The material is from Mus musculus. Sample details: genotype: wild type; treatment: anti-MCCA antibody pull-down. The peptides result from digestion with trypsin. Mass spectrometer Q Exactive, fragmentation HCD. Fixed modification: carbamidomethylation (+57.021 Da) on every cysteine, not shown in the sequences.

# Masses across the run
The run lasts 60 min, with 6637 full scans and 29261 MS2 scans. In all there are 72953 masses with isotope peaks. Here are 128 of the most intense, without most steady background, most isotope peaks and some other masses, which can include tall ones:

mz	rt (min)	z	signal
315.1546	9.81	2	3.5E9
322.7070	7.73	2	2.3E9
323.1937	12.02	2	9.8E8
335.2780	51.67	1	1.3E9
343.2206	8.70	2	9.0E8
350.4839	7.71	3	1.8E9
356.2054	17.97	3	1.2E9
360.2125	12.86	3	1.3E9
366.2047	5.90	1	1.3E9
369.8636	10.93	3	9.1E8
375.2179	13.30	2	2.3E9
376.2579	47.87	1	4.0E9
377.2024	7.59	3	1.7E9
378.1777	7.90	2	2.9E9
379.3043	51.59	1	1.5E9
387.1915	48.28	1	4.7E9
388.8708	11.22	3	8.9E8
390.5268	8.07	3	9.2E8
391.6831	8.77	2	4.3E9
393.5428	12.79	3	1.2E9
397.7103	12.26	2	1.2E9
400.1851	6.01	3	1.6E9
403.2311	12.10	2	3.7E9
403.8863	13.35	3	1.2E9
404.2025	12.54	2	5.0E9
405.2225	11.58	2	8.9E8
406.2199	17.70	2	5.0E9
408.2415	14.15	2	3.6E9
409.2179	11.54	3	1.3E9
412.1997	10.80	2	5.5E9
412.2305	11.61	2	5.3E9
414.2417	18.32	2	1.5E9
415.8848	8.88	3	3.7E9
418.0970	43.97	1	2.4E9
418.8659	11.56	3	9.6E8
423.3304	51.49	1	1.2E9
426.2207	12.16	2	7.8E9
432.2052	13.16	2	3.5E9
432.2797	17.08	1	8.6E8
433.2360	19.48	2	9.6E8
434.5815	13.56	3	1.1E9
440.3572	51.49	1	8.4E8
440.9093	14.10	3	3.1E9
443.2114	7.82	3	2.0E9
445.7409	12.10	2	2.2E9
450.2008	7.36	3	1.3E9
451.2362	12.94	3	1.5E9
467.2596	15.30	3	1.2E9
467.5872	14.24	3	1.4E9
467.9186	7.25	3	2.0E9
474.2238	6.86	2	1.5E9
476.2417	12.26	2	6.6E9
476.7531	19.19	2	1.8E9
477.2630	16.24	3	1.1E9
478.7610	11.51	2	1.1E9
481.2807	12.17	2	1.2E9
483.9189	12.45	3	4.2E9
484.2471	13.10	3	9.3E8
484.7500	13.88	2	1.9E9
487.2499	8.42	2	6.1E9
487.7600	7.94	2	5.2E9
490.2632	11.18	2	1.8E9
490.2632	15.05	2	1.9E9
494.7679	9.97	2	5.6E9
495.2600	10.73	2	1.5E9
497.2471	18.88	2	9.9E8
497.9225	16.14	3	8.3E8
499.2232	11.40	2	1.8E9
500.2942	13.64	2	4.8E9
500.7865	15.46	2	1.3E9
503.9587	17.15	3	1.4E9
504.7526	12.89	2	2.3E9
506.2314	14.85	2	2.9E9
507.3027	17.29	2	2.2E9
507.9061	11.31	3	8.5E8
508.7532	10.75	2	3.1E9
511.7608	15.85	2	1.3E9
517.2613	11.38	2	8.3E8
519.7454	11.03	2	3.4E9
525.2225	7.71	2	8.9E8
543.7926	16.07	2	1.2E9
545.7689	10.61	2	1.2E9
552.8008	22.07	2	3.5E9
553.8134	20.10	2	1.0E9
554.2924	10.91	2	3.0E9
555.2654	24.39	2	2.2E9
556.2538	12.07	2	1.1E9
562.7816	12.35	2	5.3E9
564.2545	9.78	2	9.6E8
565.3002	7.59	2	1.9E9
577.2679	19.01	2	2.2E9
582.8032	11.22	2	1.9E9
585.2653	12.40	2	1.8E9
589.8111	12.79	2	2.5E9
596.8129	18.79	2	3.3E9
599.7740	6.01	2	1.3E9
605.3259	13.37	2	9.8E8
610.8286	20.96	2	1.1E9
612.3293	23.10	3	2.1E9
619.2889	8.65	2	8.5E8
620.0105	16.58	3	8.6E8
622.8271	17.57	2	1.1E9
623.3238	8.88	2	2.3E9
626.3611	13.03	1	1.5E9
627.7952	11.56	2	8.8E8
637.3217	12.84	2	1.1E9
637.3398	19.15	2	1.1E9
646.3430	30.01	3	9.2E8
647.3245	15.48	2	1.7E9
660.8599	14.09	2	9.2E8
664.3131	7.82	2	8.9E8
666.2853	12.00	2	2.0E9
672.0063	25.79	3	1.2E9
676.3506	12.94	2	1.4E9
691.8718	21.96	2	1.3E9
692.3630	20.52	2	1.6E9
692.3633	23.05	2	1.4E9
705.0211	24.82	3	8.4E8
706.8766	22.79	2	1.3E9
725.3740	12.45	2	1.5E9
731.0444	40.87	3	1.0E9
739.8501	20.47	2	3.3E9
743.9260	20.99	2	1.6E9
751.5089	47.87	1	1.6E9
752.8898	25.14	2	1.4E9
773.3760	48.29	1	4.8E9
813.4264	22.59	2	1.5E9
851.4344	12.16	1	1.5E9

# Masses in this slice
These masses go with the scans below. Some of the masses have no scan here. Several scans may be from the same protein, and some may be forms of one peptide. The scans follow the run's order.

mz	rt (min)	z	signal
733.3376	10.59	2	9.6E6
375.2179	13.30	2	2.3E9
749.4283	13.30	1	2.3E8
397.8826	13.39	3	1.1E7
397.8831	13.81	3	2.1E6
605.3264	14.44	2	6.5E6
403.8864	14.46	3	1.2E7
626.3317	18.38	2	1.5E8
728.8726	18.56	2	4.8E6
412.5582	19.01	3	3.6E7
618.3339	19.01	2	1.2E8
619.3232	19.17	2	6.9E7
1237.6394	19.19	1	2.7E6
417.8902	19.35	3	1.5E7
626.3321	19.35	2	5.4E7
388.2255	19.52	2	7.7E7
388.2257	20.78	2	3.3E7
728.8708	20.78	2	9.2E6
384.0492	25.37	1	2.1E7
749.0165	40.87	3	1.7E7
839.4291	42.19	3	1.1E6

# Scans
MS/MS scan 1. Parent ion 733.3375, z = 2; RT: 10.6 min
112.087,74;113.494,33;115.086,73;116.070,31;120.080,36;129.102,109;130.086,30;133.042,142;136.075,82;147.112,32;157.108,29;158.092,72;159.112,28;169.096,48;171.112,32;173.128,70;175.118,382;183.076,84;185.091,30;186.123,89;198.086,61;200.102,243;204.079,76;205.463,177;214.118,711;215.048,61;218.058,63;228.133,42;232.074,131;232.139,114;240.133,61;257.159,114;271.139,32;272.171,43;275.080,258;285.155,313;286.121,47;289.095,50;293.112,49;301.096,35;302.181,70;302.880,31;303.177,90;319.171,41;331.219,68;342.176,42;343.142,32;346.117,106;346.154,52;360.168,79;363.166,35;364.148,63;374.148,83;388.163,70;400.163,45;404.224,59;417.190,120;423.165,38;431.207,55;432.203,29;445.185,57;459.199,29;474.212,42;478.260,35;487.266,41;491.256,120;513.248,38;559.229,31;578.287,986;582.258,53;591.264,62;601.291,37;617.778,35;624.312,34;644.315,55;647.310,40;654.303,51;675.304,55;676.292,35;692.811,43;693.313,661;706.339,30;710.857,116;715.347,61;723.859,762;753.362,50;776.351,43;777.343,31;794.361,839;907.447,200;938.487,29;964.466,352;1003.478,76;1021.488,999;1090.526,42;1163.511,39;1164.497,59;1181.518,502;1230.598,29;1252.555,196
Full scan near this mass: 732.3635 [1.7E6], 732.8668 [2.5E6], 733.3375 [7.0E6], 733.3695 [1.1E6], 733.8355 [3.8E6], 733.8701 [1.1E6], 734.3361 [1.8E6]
Hits:
1. GGVACGGLTDSSTAGR, probability 0.75
Matched peaks:
* 175.118 = y1
* 232.139 = y2
* 303.177 = y3
* 404.224 = y4
* 491.256 = y5
* 578.287 = y6
* 693.313 = y7
* 794.361 = y8
* 907.447 = y9
* 964.466 = y10
* 1021.488 = y11
* 1181.518 = y12
* 591.264 = y12²⁺
* 1252.555 = y13
* 214.118 = b3
* 285.155 = b4
* 445.185 = b5
* 559.229 = b7
* 157.108 = y1-H2O
* 158.092 = y1-NH3
* 675.304 = y7-H2O
* 676.292 = y7-NH3
* 776.351 = y8-H2O
* 777.343 = y8-NH3
* 1003.478 = y11-H2O
* 1164.497 = y12-NH3
* 582.258 = y12-H2O²⁺
* 617.778 = y13-H2O²⁺
* 654.303 = b8-H2O
* 186.123 = a3
* 257.159 = a4
* 417.190 = a5
* 171.112 = int. VA
* 204.079 = int. AC-CO
* 218.058 = int. CG
* 228.133 = int. GVA
* 232.074 = int. AC
* 275.080 = int. CGG
* 289.095 = int. ACG
* 346.117 = int. ACGG
* 388.163 = int. GVAC
* 112.087 = immonium R-NH3
* 133.042 = immonium C(cam)

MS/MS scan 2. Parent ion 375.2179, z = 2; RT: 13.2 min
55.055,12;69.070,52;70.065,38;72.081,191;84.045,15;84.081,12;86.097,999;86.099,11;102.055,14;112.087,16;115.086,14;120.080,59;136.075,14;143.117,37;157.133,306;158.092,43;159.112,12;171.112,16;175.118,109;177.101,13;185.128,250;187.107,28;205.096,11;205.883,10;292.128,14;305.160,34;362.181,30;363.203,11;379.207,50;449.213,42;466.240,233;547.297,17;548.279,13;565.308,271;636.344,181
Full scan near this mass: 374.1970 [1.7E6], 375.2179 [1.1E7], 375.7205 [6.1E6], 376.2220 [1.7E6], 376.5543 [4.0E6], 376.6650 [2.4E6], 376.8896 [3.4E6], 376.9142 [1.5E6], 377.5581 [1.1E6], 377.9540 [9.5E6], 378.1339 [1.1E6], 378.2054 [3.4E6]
Hits:
1. IAVSGFR, probability 0.99
Matched peaks:
* 175.118 = y1
* 379.207 = y3
* 466.240 = y4
* 565.308 = y5
* 636.344 = y6
* 185.128 = b2
* 158.092 = y1-NH3
* 305.160 = y2-NH3
* 362.181 = y3-NH3
* 449.213 = y4-NH3
* 547.297 = y5-H2O
* 548.279 = y5-NH3
* 157.133 = a2
* 143.117 = int. AV-CO
* 159.112 = int. VS-CO
* 171.112 = int. AV
* 177.101 = int. GF-CO
* 187.107 = int. VS
* 205.096 = int. GF
* 292.128 = int. SGF
* 72.081 = immonium V
* 86.097 = immonium L/I
* 112.087 = immonium R-NH3
* 120.080 = immonium F

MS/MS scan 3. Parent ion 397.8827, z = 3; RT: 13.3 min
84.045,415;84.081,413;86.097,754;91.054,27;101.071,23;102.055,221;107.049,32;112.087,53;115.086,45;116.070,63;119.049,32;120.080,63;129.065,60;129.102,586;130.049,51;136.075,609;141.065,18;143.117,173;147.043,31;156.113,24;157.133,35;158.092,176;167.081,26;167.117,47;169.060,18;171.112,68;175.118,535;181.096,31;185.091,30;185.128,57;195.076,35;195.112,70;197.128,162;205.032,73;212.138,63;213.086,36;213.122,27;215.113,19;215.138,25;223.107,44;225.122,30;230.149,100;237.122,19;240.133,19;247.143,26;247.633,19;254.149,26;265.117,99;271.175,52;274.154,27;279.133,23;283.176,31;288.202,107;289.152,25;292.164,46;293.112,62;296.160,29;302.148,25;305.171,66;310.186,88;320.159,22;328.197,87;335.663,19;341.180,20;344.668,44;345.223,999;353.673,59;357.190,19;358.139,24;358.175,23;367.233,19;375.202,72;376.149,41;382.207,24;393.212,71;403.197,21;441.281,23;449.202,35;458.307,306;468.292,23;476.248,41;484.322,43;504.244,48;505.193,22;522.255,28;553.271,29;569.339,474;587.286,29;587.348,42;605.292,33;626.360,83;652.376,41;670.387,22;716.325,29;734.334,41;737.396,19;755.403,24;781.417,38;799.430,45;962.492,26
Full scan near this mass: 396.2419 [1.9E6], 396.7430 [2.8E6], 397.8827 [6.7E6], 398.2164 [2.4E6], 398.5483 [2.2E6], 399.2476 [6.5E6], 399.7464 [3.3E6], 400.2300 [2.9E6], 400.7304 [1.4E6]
Hits:
1. TKYET[Dehydrated]ELGLR, probability 0.80
2. TKYETE[Dehydrated]LGLR, probability 0.05
The site of the modification is ambiguous.
Matched peaks (best match):
* 175.118 = y1
* 288.202 = y2
* 345.223 = y3
* 458.307 = y4
* 587.348 = y5
* 670.387 = y6
* 799.430 = y7
* 962.492 = y8
* 230.149 = b2
* 393.212 = b3
* 522.255 = b4
* 605.292 = b5
* 734.334 = b6
* 158.092 = y1-NH3
* 271.175 = y2-NH3
* 328.197 = y3-NH3
* 441.281 = y4-NH3
* 569.339 = y5-H2O
* 652.376 = y6-H2O
* 781.417 = y7-H2O
* 212.138 = b2-H2O
* 213.122 = b2-NH3
* 375.202 = b3-H2O
* 504.244 = b4-H2O
* 587.286 = b5-H2O
* 716.325 = b6-H2O
* 143.117 = int. LG-CO
* 171.112 = int. LG
* 185.091 = int. ET[Dehydrated]-CO
* 195.076 = int. ET[Dehydrated]-H2O
* 213.086 = int. ET[Dehydrated]
* 265.117 = int. YE-CO
* 292.164 = int. KY
* 293.112 = int. YE
* 358.139 = int. YET[Dehydrated]-H2O
* 376.149 = int. YET[Dehydrated]
* 505.193 = int. YET[Dehydrated]E
* 84.045 = immonium E-H2O
* 84.081 = immonium K-NH3
* 86.097 = immonium L/I
* 102.055 = immonium E
* 112.087 = immonium R-NH3
* 136.075 = immonium Y

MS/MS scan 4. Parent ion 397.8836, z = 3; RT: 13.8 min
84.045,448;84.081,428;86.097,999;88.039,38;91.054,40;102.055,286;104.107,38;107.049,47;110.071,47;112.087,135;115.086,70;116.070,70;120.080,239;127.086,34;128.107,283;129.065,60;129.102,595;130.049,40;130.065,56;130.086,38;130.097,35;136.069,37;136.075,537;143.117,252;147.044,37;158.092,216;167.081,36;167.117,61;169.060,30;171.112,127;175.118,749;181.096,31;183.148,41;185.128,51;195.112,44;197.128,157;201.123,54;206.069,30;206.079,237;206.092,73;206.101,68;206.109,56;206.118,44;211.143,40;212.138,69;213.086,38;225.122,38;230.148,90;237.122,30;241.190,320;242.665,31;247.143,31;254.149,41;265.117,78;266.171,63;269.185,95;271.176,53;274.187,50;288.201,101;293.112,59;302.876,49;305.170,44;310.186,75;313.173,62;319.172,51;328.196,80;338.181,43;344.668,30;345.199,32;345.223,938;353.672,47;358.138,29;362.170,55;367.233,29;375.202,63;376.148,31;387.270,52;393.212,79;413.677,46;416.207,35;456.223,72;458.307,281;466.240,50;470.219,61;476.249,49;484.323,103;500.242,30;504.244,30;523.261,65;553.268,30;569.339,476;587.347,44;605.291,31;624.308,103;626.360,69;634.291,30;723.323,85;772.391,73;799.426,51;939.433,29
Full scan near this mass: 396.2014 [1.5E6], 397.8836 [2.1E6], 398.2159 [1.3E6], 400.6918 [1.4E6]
Hits:
1. TKYE[Dehydrated]TELGLR, probability 0.40
2. TKYET[Dehydrated]ELGLR, probability 0.35
3. TKYETE[Dehydrated]LGLR, probability 0.15
The site of the modification is ambiguous.
Matched peaks (best match):
* 175.118 = y1
* 288.201 = y2
* 345.223 = y3
* 458.307 = y4
* 587.347 = y5
* 799.426 = y7
* 230.148 = b2
* 393.212 = b3
* 504.244 = b4
* 605.291 = b5
* 158.092 = y1-NH3
* 271.176 = y2-NH3
* 328.196 = y3-NH3
* 569.339 = y5-H2O
* 212.138 = b2-H2O
* 375.202 = b3-H2O
* 476.249 = a4
* 143.117 = int. LG-CO
* 171.112 = int. LG
* 213.086 = int. E[Dehydrated]T
* 358.138 = int. YE[Dehydrated]T-H2O
* 376.148 = int. YE[Dehydrated]T
* 84.045 = immonium E-H2O
* 84.081 = immonium K-NH3
* 86.097 = immonium L/I
* 102.055 = immonium E
* 112.087 = immonium R-NH3
* 136.075 = immonium Y

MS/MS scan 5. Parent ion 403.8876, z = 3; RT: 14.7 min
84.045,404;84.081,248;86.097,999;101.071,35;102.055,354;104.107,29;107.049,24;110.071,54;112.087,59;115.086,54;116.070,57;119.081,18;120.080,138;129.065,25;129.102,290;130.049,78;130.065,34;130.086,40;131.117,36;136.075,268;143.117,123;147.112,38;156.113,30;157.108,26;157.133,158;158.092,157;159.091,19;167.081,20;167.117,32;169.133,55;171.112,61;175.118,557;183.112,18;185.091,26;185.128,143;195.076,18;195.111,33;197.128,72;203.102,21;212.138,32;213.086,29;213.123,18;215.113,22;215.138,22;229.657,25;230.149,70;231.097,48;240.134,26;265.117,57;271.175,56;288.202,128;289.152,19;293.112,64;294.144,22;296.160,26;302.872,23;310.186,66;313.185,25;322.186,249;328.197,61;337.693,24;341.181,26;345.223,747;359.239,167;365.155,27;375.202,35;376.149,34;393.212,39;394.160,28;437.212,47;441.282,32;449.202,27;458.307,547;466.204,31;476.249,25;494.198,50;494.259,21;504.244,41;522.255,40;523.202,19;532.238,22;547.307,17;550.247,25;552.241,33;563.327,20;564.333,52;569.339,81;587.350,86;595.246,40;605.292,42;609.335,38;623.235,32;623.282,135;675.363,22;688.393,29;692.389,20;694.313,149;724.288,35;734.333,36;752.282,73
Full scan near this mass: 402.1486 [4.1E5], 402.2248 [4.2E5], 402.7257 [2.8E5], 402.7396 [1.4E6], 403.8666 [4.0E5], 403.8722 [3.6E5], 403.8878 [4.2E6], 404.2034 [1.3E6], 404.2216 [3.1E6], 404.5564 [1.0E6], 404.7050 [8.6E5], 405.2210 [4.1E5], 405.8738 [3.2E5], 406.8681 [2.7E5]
Hits:
1. TKYETELGLR, probability 0.99
Matched peaks:
* 175.118 = y1
* 288.202 = y2
* 345.223 = y3
* 458.307 = y4
* 229.657 = y4²⁺
* 587.350 = y5
* 688.393 = y6
* 230.149 = b2
* 393.212 = b3
* 522.255 = b4
* 157.108 = y1-H2O
* 158.092 = y1-NH3
* 271.175 = y2-NH3
* 328.197 = y3-NH3
* 441.282 = y4-NH3
* 569.339 = y5-H2O
* 212.138 = b2-H2O
* 213.123 = b2-NH3
* 375.202 = b3-H2O
* 504.244 = b4-H2O
* 605.292 = b5-H2O
* 734.333 = b6-H2O
* 494.259 = a4
* 143.117 = int. LG-CO
* 171.112 = int. LG
* 203.102 = int. ET-CO
* 213.086 = int. ET-H2O
* 231.097 = int. ET
* 265.117 = int. YE-CO
* 293.112 = int. YE
* 376.149 = int. YET-H2O
* 394.160 = int. YET
* 523.202 = int. YETE
* 84.045 = immonium E-H2O
* 84.081 = immonium K-NH3
* 86.097 = immonium L/I
* 102.055 = immonium E
* 112.087 = immonium R-NH3
* 136.075 = immonium Y

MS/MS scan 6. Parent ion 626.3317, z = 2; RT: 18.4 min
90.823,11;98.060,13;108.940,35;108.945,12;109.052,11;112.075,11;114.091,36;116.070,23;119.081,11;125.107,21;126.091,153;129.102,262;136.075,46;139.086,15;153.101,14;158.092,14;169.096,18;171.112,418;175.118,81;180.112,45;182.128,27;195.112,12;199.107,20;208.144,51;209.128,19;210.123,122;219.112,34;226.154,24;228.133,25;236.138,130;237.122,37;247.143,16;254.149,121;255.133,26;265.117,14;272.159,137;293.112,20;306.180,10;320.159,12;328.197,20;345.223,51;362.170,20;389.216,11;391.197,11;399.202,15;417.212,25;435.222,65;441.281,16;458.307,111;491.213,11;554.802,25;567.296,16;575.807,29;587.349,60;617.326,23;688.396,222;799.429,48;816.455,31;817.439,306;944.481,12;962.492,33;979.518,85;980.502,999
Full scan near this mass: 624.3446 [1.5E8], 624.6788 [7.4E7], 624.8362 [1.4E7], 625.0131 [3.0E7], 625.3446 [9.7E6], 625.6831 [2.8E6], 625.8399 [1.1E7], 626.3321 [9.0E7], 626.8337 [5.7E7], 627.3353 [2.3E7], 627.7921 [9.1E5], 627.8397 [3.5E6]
Against scan 5, the neutral mass is about 42.01 Da heavier. The peaks in common include scan 5's y1, y3, y4, y5 and y6. Shifted by that mass: scan 5's b2 to 272.159, b3 to 435.222.
Hits:
1. [Acetyl]-TKYETELGLR, probability 0.80
2. TK[Acetyl]YETELGLR, probability 0.10
The site of the modification is ambiguous.
Matched peaks (best match):
* 175.118 = y1
* 345.223 = y3
* 458.307 = y4
* 587.349 = y5
* 688.396 = y6
* 817.439 = y7
* 980.502 = y8
* 554.802 = y9²⁺
* 272.159 = b2
* 435.222 = b3
* 158.092 = y1-NH3
* 328.197 = y3-NH3
* 441.281 = y4-NH3
* 799.429 = y7-H2O
* 962.492 = y8-H2O
* 254.149 = b2-H2O
* 255.133 = b2-NH3
* 417.212 = b3-H2O
* 116.070 = a1
* 617.326 = parent-H2O²⁺
* 171.112 = int. LG
* 265.117 = int. YE-CO
* 293.112 = int. YE
* 136.075 = immonium Y

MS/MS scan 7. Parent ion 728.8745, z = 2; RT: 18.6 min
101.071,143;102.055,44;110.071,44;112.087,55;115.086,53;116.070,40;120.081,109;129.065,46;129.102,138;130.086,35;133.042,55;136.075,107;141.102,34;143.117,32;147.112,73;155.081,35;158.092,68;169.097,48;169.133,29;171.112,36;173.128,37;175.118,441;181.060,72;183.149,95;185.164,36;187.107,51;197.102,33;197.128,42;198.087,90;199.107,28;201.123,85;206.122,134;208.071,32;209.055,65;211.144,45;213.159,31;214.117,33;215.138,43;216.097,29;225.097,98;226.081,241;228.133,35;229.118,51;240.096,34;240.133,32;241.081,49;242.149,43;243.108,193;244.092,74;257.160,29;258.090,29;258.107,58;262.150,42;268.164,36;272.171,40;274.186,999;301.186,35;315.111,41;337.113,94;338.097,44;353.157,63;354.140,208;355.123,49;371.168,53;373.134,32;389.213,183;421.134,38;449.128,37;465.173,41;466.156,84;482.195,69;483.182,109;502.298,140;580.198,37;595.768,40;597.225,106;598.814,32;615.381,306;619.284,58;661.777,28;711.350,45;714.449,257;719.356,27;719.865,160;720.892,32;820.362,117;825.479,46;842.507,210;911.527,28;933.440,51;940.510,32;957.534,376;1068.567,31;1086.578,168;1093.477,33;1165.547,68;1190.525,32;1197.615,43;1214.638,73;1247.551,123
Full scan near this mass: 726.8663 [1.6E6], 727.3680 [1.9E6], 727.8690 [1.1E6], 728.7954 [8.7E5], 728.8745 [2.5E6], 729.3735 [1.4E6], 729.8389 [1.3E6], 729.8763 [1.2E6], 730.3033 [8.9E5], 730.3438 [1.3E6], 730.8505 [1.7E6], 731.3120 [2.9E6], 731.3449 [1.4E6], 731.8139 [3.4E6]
Hits:
1. QNQEDQVLLDVR, probability 0.75
Matched peaks:
* 175.118 = y1
* 274.186 = y2
* 389.213 = y3
* 502.298 = y4
* 615.381 = y5
* 714.449 = y6
* 842.507 = y7
* 957.534 = y8
* 1086.578 = y9
* 1214.638 = y10
* 243.108 = b2
* 371.168 = b3
* 158.092 = y1-NH3
* 257.160 = y2-NH3
* 825.479 = y7-NH3
* 940.510 = y8-NH3
* 1068.567 = y9-H2O
* 1197.615 = y10-NH3
* 598.814 = y10-H2O²⁺
* 225.097 = b2-H2O
* 226.081 = b2-NH3
* 353.157 = b3-H2O
* 354.140 = b3-NH3
* 482.195 = b4-H2O
* 483.182 = b4-NH3
* 597.225 = b5-H2O
* 1165.547 = b10-H2O
* 101.071 = a1
* 719.865 = parent-H2O²⁺
* 185.164 = int. VL-CO
* 201.123 = int. LD-CO
* 213.159 = int. VL
* 216.097 = int. DQ-CO
* 228.133 = int. QV
* 229.118 = int. LD
* 240.096 = int. QE-H2O
* 244.092 = int. DQ
* 258.107 = int. QE
* 355.123 = int. QED-H2O
* 373.134 = int. QED
* 102.055 = immonium E
* 112.087 = immonium R-NH3

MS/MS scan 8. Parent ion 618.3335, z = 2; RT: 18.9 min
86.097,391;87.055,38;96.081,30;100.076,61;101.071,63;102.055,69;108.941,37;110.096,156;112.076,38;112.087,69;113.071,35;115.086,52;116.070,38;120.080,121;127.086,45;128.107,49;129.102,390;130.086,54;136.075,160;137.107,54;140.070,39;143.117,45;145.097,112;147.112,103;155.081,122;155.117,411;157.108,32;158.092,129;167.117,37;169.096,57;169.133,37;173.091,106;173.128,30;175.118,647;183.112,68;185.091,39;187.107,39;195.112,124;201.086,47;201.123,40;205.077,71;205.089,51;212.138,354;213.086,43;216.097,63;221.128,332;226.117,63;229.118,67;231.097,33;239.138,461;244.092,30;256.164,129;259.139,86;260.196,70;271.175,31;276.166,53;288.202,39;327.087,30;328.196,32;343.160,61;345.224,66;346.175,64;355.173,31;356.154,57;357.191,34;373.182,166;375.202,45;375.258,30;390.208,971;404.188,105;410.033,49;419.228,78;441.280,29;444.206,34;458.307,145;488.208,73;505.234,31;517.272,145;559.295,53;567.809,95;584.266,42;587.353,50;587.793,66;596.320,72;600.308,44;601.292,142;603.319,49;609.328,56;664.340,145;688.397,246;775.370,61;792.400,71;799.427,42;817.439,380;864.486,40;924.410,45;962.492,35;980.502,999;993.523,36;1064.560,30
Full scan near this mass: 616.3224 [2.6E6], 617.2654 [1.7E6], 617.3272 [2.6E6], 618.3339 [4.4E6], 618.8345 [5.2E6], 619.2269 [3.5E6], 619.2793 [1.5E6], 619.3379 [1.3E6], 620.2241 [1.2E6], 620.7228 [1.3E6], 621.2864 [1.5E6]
Hits:
1. [Delta:H(2)C(2)]-TKYETELGLR, probability 0.25
Matched peaks:
* 175.118 = y1
* 288.202 = y2
* 345.224 = y3
* 458.307 = y4
* 587.353 = y5
* 688.397 = y6
* 817.439 = y7
* 980.502 = y8
* 256.164 = b2
* 419.228 = b3
* 157.108 = y1-H2O
* 158.092 = y1-NH3
* 271.175 = y2-NH3
* 328.196 = y3-NH3
* 441.280 = y4-NH3
* 799.427 = y7-H2O
* 962.492 = y8-H2O
* 239.138 = b2-NH3
* 100.076 = a1
* 609.328 = parent-H2O²⁺
* 86.097 = immonium L/I
* 102.055 = immonium E
* 112.087 = immonium R-NH3
* 136.075 = immonium Y

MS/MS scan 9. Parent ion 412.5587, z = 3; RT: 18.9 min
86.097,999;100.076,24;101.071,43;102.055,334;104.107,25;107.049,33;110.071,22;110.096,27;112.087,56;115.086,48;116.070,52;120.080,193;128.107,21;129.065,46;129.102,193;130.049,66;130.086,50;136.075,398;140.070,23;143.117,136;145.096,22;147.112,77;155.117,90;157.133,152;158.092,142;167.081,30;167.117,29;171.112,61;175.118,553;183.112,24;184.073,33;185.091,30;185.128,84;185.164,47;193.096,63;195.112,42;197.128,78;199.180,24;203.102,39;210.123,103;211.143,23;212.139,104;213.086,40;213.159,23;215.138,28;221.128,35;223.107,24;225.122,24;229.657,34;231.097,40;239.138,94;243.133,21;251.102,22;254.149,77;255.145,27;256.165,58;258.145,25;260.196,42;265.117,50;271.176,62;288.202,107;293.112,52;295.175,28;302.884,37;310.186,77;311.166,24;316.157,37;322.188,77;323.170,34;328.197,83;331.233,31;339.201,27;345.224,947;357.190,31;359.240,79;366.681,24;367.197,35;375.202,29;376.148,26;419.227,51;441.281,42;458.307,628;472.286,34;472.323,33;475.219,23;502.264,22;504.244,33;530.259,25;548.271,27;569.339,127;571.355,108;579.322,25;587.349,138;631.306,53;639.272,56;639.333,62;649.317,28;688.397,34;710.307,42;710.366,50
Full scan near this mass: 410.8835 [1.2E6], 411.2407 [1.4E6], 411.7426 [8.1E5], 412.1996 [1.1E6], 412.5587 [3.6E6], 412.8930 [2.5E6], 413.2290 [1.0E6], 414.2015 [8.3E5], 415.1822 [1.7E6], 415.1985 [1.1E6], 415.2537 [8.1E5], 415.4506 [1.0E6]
Against scan 5, the neutral mass is about 26.01 Da heavier. The peaks in common include that scan's y1, y2, y3, y4, y4²⁺, y5 and y6. Moved by the same mass: scan 5's b2 to 256.165, b3 to 419.227, b4 to 548.271.
Hits:
1. [Delta:H(2)C(2)]-TKYETELGLR, probability 0.85
Matched peaks:
* 175.118 = y1
* 288.202 = y2
* 345.224 = y3
* 458.307 = y4
* 229.657 = y4²⁺
* 587.349 = y5
* 688.397 = y6
* 256.165 = b2
* 419.227 = b3
* 548.271 = b4
* 649.317 = b5
* 158.092 = y1-NH3
* 271.176 = y2-NH3
* 328.197 = y3-NH3
* 441.281 = y4-NH3
* 569.339 = y5-H2O
* 239.138 = b2-NH3
* 530.259 = b4-H2O
* 631.306 = b5-H2O
* 316.157 = b5-H2O²⁺
* 100.076 = a1
* 143.117 = int. LG-CO
* 171.112 = int. LG
* 203.102 = int. ET-CO
* 213.086 = int. ET-H2O
* 215.138 = int. EL-CO
* 225.122 = int. EL-H2O
* 231.097 = int. ET
* 243.133 = int. EL
* 265.117 = int. YE-CO
* 293.112 = int. YE
* 86.097 = immonium L/I
* 102.055 = immonium E
* 112.087 = immonium R-NH3
* 136.075 = immonium Y

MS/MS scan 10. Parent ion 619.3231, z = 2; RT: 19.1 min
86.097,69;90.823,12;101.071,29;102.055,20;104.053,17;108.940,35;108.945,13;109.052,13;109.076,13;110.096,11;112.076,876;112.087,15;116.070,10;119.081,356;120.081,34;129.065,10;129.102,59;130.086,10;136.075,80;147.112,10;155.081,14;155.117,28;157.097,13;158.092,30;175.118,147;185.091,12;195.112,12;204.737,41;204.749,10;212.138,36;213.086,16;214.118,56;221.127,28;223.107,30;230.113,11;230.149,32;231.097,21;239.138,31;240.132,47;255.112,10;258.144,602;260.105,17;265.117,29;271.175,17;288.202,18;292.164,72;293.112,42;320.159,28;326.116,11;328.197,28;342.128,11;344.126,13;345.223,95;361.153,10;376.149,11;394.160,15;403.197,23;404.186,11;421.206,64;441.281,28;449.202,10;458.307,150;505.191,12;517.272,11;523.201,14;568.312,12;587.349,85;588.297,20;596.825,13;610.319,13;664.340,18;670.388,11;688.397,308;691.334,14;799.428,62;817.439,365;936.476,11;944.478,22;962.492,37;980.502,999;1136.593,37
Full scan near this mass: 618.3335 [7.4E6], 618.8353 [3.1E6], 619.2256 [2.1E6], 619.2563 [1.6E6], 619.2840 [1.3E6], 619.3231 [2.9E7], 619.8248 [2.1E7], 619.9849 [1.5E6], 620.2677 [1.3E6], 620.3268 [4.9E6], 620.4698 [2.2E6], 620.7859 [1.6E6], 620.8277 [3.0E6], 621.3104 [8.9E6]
Compared with scan 5, the neutral mass is about 27.99 Da heavier. Shared peaks include that scan's y1, y2, y3, y4, y5 and y6. Shifted by that mass: scan 5's b2 to 258.144, b3 to 421.206.
Hits:
1. TK[Formyl]YETELGLR, probability 0.90
Matched peaks:
* 175.118 = y1
* 288.202 = y2
* 345.223 = y3
* 458.307 = y4
* 587.349 = y5
* 688.397 = y6
* 817.439 = y7
* 980.502 = y8
* 1136.593 = y9
* 258.144 = b2
* 421.206 = b3
* 158.092 = y1-NH3
* 271.175 = y2-NH3
* 328.197 = y3-NH3
* 441.281 = y4-NH3
* 670.388 = y6-H2O
* 799.428 = y7-H2O
* 962.492 = y8-H2O
* 240.132 = b2-H2O
* 403.197 = b3-H2O
* 230.149 = a2
* 610.319 = parent-H2O²⁺
* 213.086 = int. ET-H2O
* 231.097 = int. ET
* 265.117 = int. YE-CO
* 292.164 = int. K[Formyl]Y-CO
* 293.112 = int. YE
* 320.159 = int. K[Formyl]Y
* 376.149 = int. YET-H2O
* 394.160 = int. YET
* 449.202 = int. K[Formyl]YE
* 523.201 = int. YETE
* 86.097 = immonium L/I
* 102.055 = immonium E
* 112.087 = immonium R-NH3
* 136.075 = immonium Y

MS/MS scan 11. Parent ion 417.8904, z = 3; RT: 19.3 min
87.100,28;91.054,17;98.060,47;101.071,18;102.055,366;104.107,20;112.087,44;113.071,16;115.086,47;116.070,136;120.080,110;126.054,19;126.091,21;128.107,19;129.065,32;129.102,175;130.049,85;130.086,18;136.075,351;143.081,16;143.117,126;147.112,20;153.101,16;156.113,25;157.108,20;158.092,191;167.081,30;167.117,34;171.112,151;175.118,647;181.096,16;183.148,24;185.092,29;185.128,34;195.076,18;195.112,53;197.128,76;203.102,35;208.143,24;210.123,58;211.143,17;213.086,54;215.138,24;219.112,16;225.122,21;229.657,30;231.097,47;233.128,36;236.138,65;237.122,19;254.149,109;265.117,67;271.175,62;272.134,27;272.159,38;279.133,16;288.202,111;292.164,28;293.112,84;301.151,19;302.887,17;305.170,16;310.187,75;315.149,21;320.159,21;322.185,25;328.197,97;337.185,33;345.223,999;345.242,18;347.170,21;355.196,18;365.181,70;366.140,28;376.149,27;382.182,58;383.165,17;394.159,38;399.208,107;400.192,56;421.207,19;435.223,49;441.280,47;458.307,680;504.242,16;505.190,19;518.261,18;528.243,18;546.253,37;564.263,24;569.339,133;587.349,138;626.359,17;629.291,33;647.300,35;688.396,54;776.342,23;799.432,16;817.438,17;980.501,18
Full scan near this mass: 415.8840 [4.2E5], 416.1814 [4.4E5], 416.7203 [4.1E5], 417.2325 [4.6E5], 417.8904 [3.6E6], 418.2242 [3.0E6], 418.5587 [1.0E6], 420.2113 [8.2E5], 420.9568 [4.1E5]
Relative to scan 5, this peptide measures about 42.01 Da heavier. Shared peaks include that scan's y1, y2, y3, y4, y4²⁺, y5 and y6. Shifted by that mass: scan 5's b2 to 272.159, b3 to 435.223, b4 to 564.263.
Hits:
1. [Acetyl]-TKYETELGLR, probability 0.90
Matched peaks:
* 175.118 = y1
* 288.202 = y2
* 345.223 = y3
* 458.307 = y4
* 229.657 = y4²⁺
* 587.349 = y5
* 688.396 = y6
* 817.438 = y7
* 980.501 = y8
* 272.159 = b2
* 435.223 = b3
* 564.263 = b4
* 157.108 = y1-H2O
* 158.092 = y1-NH3
* 271.175 = y2-NH3
* 328.197 = y3-NH3
* 441.280 = y4-NH3
* 569.339 = y5-H2O
* 799.432 = y7-H2O
* 254.149 = b2-H2O
* 546.253 = b4-H2O
* 647.300 = b5-H2O
* 776.342 = b6-H2O
* 116.070 = a1
* 143.117 = int. LG-CO
* 171.112 = int. LG
* 203.102 = int. ET-CO
* 213.086 = int. ET-H2O
* 231.097 = int. ET
* 265.117 = int. YE-CO
* 292.164 = int. KY
* 293.112 = int. YE
* 376.149 = int. YET-H2O
* 394.159 = int. YET
* 421.207 = int. KYE
* 102.055 = immonium E
* 112.087 = immonium R-NH3
* 136.075 = immonium Y

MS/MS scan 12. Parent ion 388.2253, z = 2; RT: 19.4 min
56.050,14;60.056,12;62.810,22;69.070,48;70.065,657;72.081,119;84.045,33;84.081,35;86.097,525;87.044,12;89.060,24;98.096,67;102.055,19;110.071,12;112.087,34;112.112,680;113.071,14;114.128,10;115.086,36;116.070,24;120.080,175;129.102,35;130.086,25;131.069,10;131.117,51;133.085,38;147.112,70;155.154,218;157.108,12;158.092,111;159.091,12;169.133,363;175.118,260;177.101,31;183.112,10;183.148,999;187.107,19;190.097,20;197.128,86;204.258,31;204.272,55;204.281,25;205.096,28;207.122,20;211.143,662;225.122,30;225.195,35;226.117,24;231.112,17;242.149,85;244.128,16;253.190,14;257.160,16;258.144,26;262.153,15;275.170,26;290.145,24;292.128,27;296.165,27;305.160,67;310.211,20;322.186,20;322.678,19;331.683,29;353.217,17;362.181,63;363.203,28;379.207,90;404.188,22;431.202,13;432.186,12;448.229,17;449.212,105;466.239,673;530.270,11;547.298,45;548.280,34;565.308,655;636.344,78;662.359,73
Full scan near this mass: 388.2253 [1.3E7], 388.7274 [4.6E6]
Compared with scan 2, this peptide measures about 26.01 Da heavier. Recurring here: that scan's y1, y3, y4, y5 and y6. Shifted by that mass: that scan's b2 to 211.143.
Hits:
1. [Delta:H(2)C(2)]-IAVSGFR, probability 0.80
Matched peaks:
* 175.118 = y1
* 322.186 = y2
* 379.207 = y3
* 466.239 = y4
* 565.308 = y5
* 636.344 = y6
* 211.143 = b2
* 310.211 = b3
* 157.108 = y1-H2O
* 158.092 = y1-NH3
* 305.160 = y2-NH3
* 362.181 = y3-NH3
* 448.229 = y4-H2O
* 449.212 = y4-NH3
* 547.298 = y5-H2O
* 548.280 = y5-NH3
* 112.112 = a1
* 183.148 = a2
* 177.101 = int. GF-CO
* 187.107 = int. VS
* 205.096 = int. GF
* 226.117 = int. VSG-H2O
* 244.128 = int. VSG
* 258.144 = int. AVS
* 292.128 = int. SGF
* 72.081 = immonium V
* 86.097 = immonium L/I
* 112.087 = immonium R-NH3
* 120.080 = immonium F

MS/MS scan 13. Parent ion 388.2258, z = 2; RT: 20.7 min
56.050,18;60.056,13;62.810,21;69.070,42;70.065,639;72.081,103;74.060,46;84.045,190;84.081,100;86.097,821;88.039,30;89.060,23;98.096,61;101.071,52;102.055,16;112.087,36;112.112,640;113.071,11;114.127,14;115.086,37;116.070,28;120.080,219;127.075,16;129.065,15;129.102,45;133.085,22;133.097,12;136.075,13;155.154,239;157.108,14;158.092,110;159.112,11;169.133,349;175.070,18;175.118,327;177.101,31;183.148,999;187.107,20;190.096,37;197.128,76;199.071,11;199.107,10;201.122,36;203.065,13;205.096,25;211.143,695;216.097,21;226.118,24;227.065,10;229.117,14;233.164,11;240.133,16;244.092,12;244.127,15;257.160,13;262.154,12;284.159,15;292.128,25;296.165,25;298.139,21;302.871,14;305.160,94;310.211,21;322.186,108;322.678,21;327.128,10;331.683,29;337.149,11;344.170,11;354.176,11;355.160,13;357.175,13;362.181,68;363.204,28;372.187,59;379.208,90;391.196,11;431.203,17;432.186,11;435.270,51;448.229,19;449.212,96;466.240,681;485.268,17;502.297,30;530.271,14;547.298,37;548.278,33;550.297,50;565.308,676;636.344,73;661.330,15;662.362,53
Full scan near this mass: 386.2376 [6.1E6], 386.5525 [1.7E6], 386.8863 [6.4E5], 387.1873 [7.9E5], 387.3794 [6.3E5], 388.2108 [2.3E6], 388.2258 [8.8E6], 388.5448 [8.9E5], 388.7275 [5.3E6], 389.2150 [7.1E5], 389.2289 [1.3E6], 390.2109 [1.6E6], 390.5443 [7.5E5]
Compared with scan 2, this peptide measures about 26.02 Da heavier. Recurring here: scan 2's y1, y3, y4, y5 and y6. Shifted by that mass: scan 2's b2 to 211.143.
Hits:
1. [Delta:H(2)C(2)]-IAVSGFR, probability 0.85
Matched peaks:
* 175.118 = y1
* 322.186 = y2
* 379.208 = y3
* 466.240 = y4
* 565.308 = y5
* 636.344 = y6
* 211.143 = b2
* 310.211 = b3
* 157.108 = y1-H2O
* 158.092 = y1-NH3
* 305.160 = y2-NH3
* 362.181 = y3-NH3
* 448.229 = y4-H2O
* 449.212 = y4-NH3
* 547.298 = y5-H2O
* 548.278 = y5-NH3
* 112.112 = a1
* 183.148 = a2
* 159.112 = int. VS-CO
* 177.101 = int. GF-CO
* 187.107 = int. VS
* 205.096 = int. GF
* 226.118 = int. VSG-H2O
* 244.127 = int. VSG
* 292.128 = int. SGF
* 391.196 = int. VSGF
* 72.081 = immonium V
* 86.097 = immonium L/I
* 112.087 = immonium R-NH3
* 120.080 = immonium F

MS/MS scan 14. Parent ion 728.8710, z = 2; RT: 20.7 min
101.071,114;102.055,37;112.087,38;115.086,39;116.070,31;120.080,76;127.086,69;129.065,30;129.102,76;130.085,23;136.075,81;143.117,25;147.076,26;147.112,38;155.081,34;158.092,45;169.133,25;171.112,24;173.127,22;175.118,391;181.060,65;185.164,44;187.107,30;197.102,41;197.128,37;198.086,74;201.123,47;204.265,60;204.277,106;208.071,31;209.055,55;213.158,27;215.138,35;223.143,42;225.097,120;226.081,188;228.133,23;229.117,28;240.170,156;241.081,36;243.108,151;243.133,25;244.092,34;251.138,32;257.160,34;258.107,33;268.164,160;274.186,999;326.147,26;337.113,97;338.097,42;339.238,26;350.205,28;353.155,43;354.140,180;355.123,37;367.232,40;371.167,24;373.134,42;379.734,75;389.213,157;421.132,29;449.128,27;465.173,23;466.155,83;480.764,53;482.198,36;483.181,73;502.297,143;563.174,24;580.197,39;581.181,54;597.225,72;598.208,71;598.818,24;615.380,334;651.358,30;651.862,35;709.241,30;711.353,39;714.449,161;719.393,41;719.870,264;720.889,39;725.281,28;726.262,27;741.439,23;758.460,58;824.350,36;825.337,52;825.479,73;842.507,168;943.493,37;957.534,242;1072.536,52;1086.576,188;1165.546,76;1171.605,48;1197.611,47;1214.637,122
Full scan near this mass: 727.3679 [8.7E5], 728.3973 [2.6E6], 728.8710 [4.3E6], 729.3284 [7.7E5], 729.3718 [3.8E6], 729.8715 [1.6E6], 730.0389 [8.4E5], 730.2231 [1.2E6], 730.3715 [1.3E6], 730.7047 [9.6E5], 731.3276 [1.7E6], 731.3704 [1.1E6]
Hits:
1. QNQEDQVLLDVR, probability 0.75
Matched peaks:
* 175.118 = y1
* 274.186 = y2
* 389.213 = y3
* 502.297 = y4
* 615.380 = y5
* 714.449 = y6
* 842.507 = y7
* 957.534 = y8
* 1086.576 = y9
* 1214.637 = y10
* 243.108 = b2
* 371.167 = b3
* 158.092 = y1-NH3
* 257.160 = y2-NH3
* 825.479 = y7-NH3
* 1197.611 = y10-NH3
* 598.818 = y10-H2O²⁺
* 225.097 = b2-H2O
* 226.081 = b2-NH3
* 353.155 = b3-H2O
* 354.140 = b3-NH3
* 482.198 = b4-H2O
* 483.181 = b4-NH3
* 597.225 = b5-H2O
* 598.208 = b5-NH3
* 725.281 = b6-H2O
* 726.262 = b6-NH3
* 824.350 = b7-H2O
* 825.337 = b7-NH3
* 1165.546 = b10-H2O
* 101.071 = a1
* 719.870 = parent-H2O²⁺
* 185.164 = int. VL-CO
* 201.123 = int. LD-CO
* 213.158 = int. VL
* 228.133 = int. QV
* 229.117 = int. LD
* 244.092 = int. DQ
* 258.107 = int. QE
* 355.123 = int. QED-H2O
* 373.134 = int. QED
* 102.055 = immonium E
* 112.087 = immonium R-NH3

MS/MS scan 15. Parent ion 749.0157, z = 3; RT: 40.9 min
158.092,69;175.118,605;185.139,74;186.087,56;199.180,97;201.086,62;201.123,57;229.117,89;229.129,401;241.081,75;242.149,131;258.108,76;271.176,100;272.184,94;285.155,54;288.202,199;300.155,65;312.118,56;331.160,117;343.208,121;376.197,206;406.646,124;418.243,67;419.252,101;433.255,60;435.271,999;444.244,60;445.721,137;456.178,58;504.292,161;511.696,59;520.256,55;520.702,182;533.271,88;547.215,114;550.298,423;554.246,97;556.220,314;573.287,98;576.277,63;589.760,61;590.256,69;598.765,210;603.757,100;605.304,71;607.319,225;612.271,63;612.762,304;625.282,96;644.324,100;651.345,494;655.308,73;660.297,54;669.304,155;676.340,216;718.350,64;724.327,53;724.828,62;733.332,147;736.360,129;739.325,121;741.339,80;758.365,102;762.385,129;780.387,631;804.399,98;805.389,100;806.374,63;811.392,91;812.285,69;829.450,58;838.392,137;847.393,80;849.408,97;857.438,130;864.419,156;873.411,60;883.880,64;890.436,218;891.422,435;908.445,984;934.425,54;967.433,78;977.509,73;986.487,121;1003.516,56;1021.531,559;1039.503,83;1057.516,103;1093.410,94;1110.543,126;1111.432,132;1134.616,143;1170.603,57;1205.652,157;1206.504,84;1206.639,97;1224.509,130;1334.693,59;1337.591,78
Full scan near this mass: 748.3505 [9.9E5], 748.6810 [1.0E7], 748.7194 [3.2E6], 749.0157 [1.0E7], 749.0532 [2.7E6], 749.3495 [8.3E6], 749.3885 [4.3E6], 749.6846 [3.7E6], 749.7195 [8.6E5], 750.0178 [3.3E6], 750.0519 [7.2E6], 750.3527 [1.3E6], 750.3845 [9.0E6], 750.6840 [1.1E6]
Hits:
1. ALDLLMESNAIIQSM[Oxidation]AAKTR and an iron(III) ion in place of three protons (+52.911 Da), position not fixed by the fragments, probability 0.40
Matched peaks:
* 175.118 = y1
* 780.387 = y7
* 908.445 = y8
* 1021.531 = y9
* 1134.616 = y10
* 1205.652 = y11
* 300.155 = b3
* 1111.432 = b10
* 1224.509 = b11
* 1337.591 = b12
* 158.092 = y1-NH3
* 676.340 = y6-NH3
* 762.385 = y7-H2O
* 890.436 = y8-H2O
* 891.422 = y8-NH3
* 445.721 = y8-H2O²⁺
* 1003.516 = y9-H2O
* 651.345 = y12-H2O²⁺
* 1093.410 = b10-H2O
* 1206.504 = b11-H2O
* 271.176 = int. AAK

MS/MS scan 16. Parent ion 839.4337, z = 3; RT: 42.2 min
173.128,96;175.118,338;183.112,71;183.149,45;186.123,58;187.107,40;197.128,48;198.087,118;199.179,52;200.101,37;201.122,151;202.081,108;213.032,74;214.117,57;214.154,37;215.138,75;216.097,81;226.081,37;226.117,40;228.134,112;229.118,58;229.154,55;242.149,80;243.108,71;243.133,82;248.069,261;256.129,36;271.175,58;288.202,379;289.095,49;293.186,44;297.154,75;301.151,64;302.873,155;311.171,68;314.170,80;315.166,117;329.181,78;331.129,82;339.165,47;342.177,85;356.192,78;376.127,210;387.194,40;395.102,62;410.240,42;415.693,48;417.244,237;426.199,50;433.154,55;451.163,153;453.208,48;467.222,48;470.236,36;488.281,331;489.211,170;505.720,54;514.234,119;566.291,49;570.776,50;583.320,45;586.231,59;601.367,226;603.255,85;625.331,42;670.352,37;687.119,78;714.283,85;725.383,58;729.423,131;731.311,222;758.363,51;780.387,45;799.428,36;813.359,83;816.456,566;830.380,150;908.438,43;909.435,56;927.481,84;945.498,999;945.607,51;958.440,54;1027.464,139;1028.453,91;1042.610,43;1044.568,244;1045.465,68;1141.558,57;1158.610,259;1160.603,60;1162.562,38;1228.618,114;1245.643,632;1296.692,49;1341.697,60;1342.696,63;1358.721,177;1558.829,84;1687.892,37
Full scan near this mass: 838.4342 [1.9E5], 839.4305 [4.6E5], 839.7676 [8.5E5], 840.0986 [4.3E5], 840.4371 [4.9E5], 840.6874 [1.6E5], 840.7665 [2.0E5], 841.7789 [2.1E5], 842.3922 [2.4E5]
Hits:
1. SCQLNQVQSLISNVESQLAEIR, probability 0.99
Matched peaks:
* 175.118 = y1
* 288.202 = y2
* 417.244 = y3
* 488.281 = y4
* 601.367 = y5
* 729.423 = y6
* 816.456 = y7
* 945.498 = y8
* 1044.568 = y9
* 1158.610 = y10
* 1245.643 = y11
* 1358.721 = y12
* 1558.829 = y14
* 248.069 = b2
* 376.127 = b3
* 489.211 = b4
* 603.255 = b5
* 731.311 = b6
* 830.380 = b7
* 958.440 = b8
* 1045.465 = b9
* 271.175 = y2-NH3
* 799.428 = y7-NH3
* 927.481 = y8-H2O
* 1228.618 = y11-NH3
* 1341.697 = y12-NH3
* 586.231 = b5-NH3
* 714.283 = b6-NH3
* 813.359 = b7-NH3
* 1027.464 = b9-H2O
* 173.128 = int. SL-CO
* 183.112 = int. SL-H2O
* 186.123 = int. NV-CO
* 198.087 = int. QS-H2O
* 201.122 = int. SL
* 202.081 = int. SN
* 214.117 = int. NV
* 214.154 = int. QL-CO
* 215.138 = int. EI-CO
* 216.097 = int. QS
* 228.134 = int. LN
* 229.118 = int. VE
* 242.149 = int. QL
* 243.108 = int. NQ
* 243.133 = int. EI
* 289.095 = int. CQ
* 297.154 = int. VQS-H2O
* 301.151 = int. SNV
* 311.171 = int. QSL-H2O
* 314.170 = int. LAE
* 315.166 = int. VQS
* 329.181 = int. QSL
* 342.177 = int. NQV
* 356.192 = int. QLN
* 470.236 = int. NQVQ
* 1342.696 = y12-NH3 13C

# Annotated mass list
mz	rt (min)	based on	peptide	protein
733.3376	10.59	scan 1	GGVACGGLTDSSTAGR (uncertain)	-
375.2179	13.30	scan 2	IAVSGFR	-
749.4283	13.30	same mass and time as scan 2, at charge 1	IAVSGFR	-
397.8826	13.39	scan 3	TKYET[Dehydrated]ELGLR (site uncertain)	-
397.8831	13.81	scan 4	TKYE[Dehydrated]TELGLR (site uncertain)	-
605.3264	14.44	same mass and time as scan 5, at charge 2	TKYETELGLR	-
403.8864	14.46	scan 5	TKYETELGLR	-
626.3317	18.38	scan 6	[Acetyl]-TKYETELGLR (site uncertain)	-
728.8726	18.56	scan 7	QNQEDQVLLDVR (uncertain)	-
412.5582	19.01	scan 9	[Delta:H(2)C(2)]-TKYETELGLR	-
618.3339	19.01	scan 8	[Delta:H(2)C(2)]-TKYETELGLR (only a guess)	-
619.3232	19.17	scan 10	TK[Formyl]YETELGLR	-
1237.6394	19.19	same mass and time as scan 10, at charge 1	TK[Formyl]YETELGLR	-
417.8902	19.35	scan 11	[Acetyl]-TKYETELGLR	-
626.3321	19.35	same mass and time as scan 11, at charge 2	[Acetyl]-TKYETELGLR	-
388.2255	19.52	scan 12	[Delta:H(2)C(2)]-IAVSGFR (uncertain)	-
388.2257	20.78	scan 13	[Delta:H(2)C(2)]-IAVSGFR	-
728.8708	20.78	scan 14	QNQEDQVLLDVR (uncertain)	-
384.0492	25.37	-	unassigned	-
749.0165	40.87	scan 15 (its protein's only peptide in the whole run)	ALDLLMESNAIIQSM[Oxidation]AAKTR with an iron(III) ion in place of three protons (+52.911 Da); the site is not settled (only a guess)	Gcat, if the peptide is right (rests on one peptide)
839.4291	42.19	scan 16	SCQLNQVQSLISNVESQLAEIR	-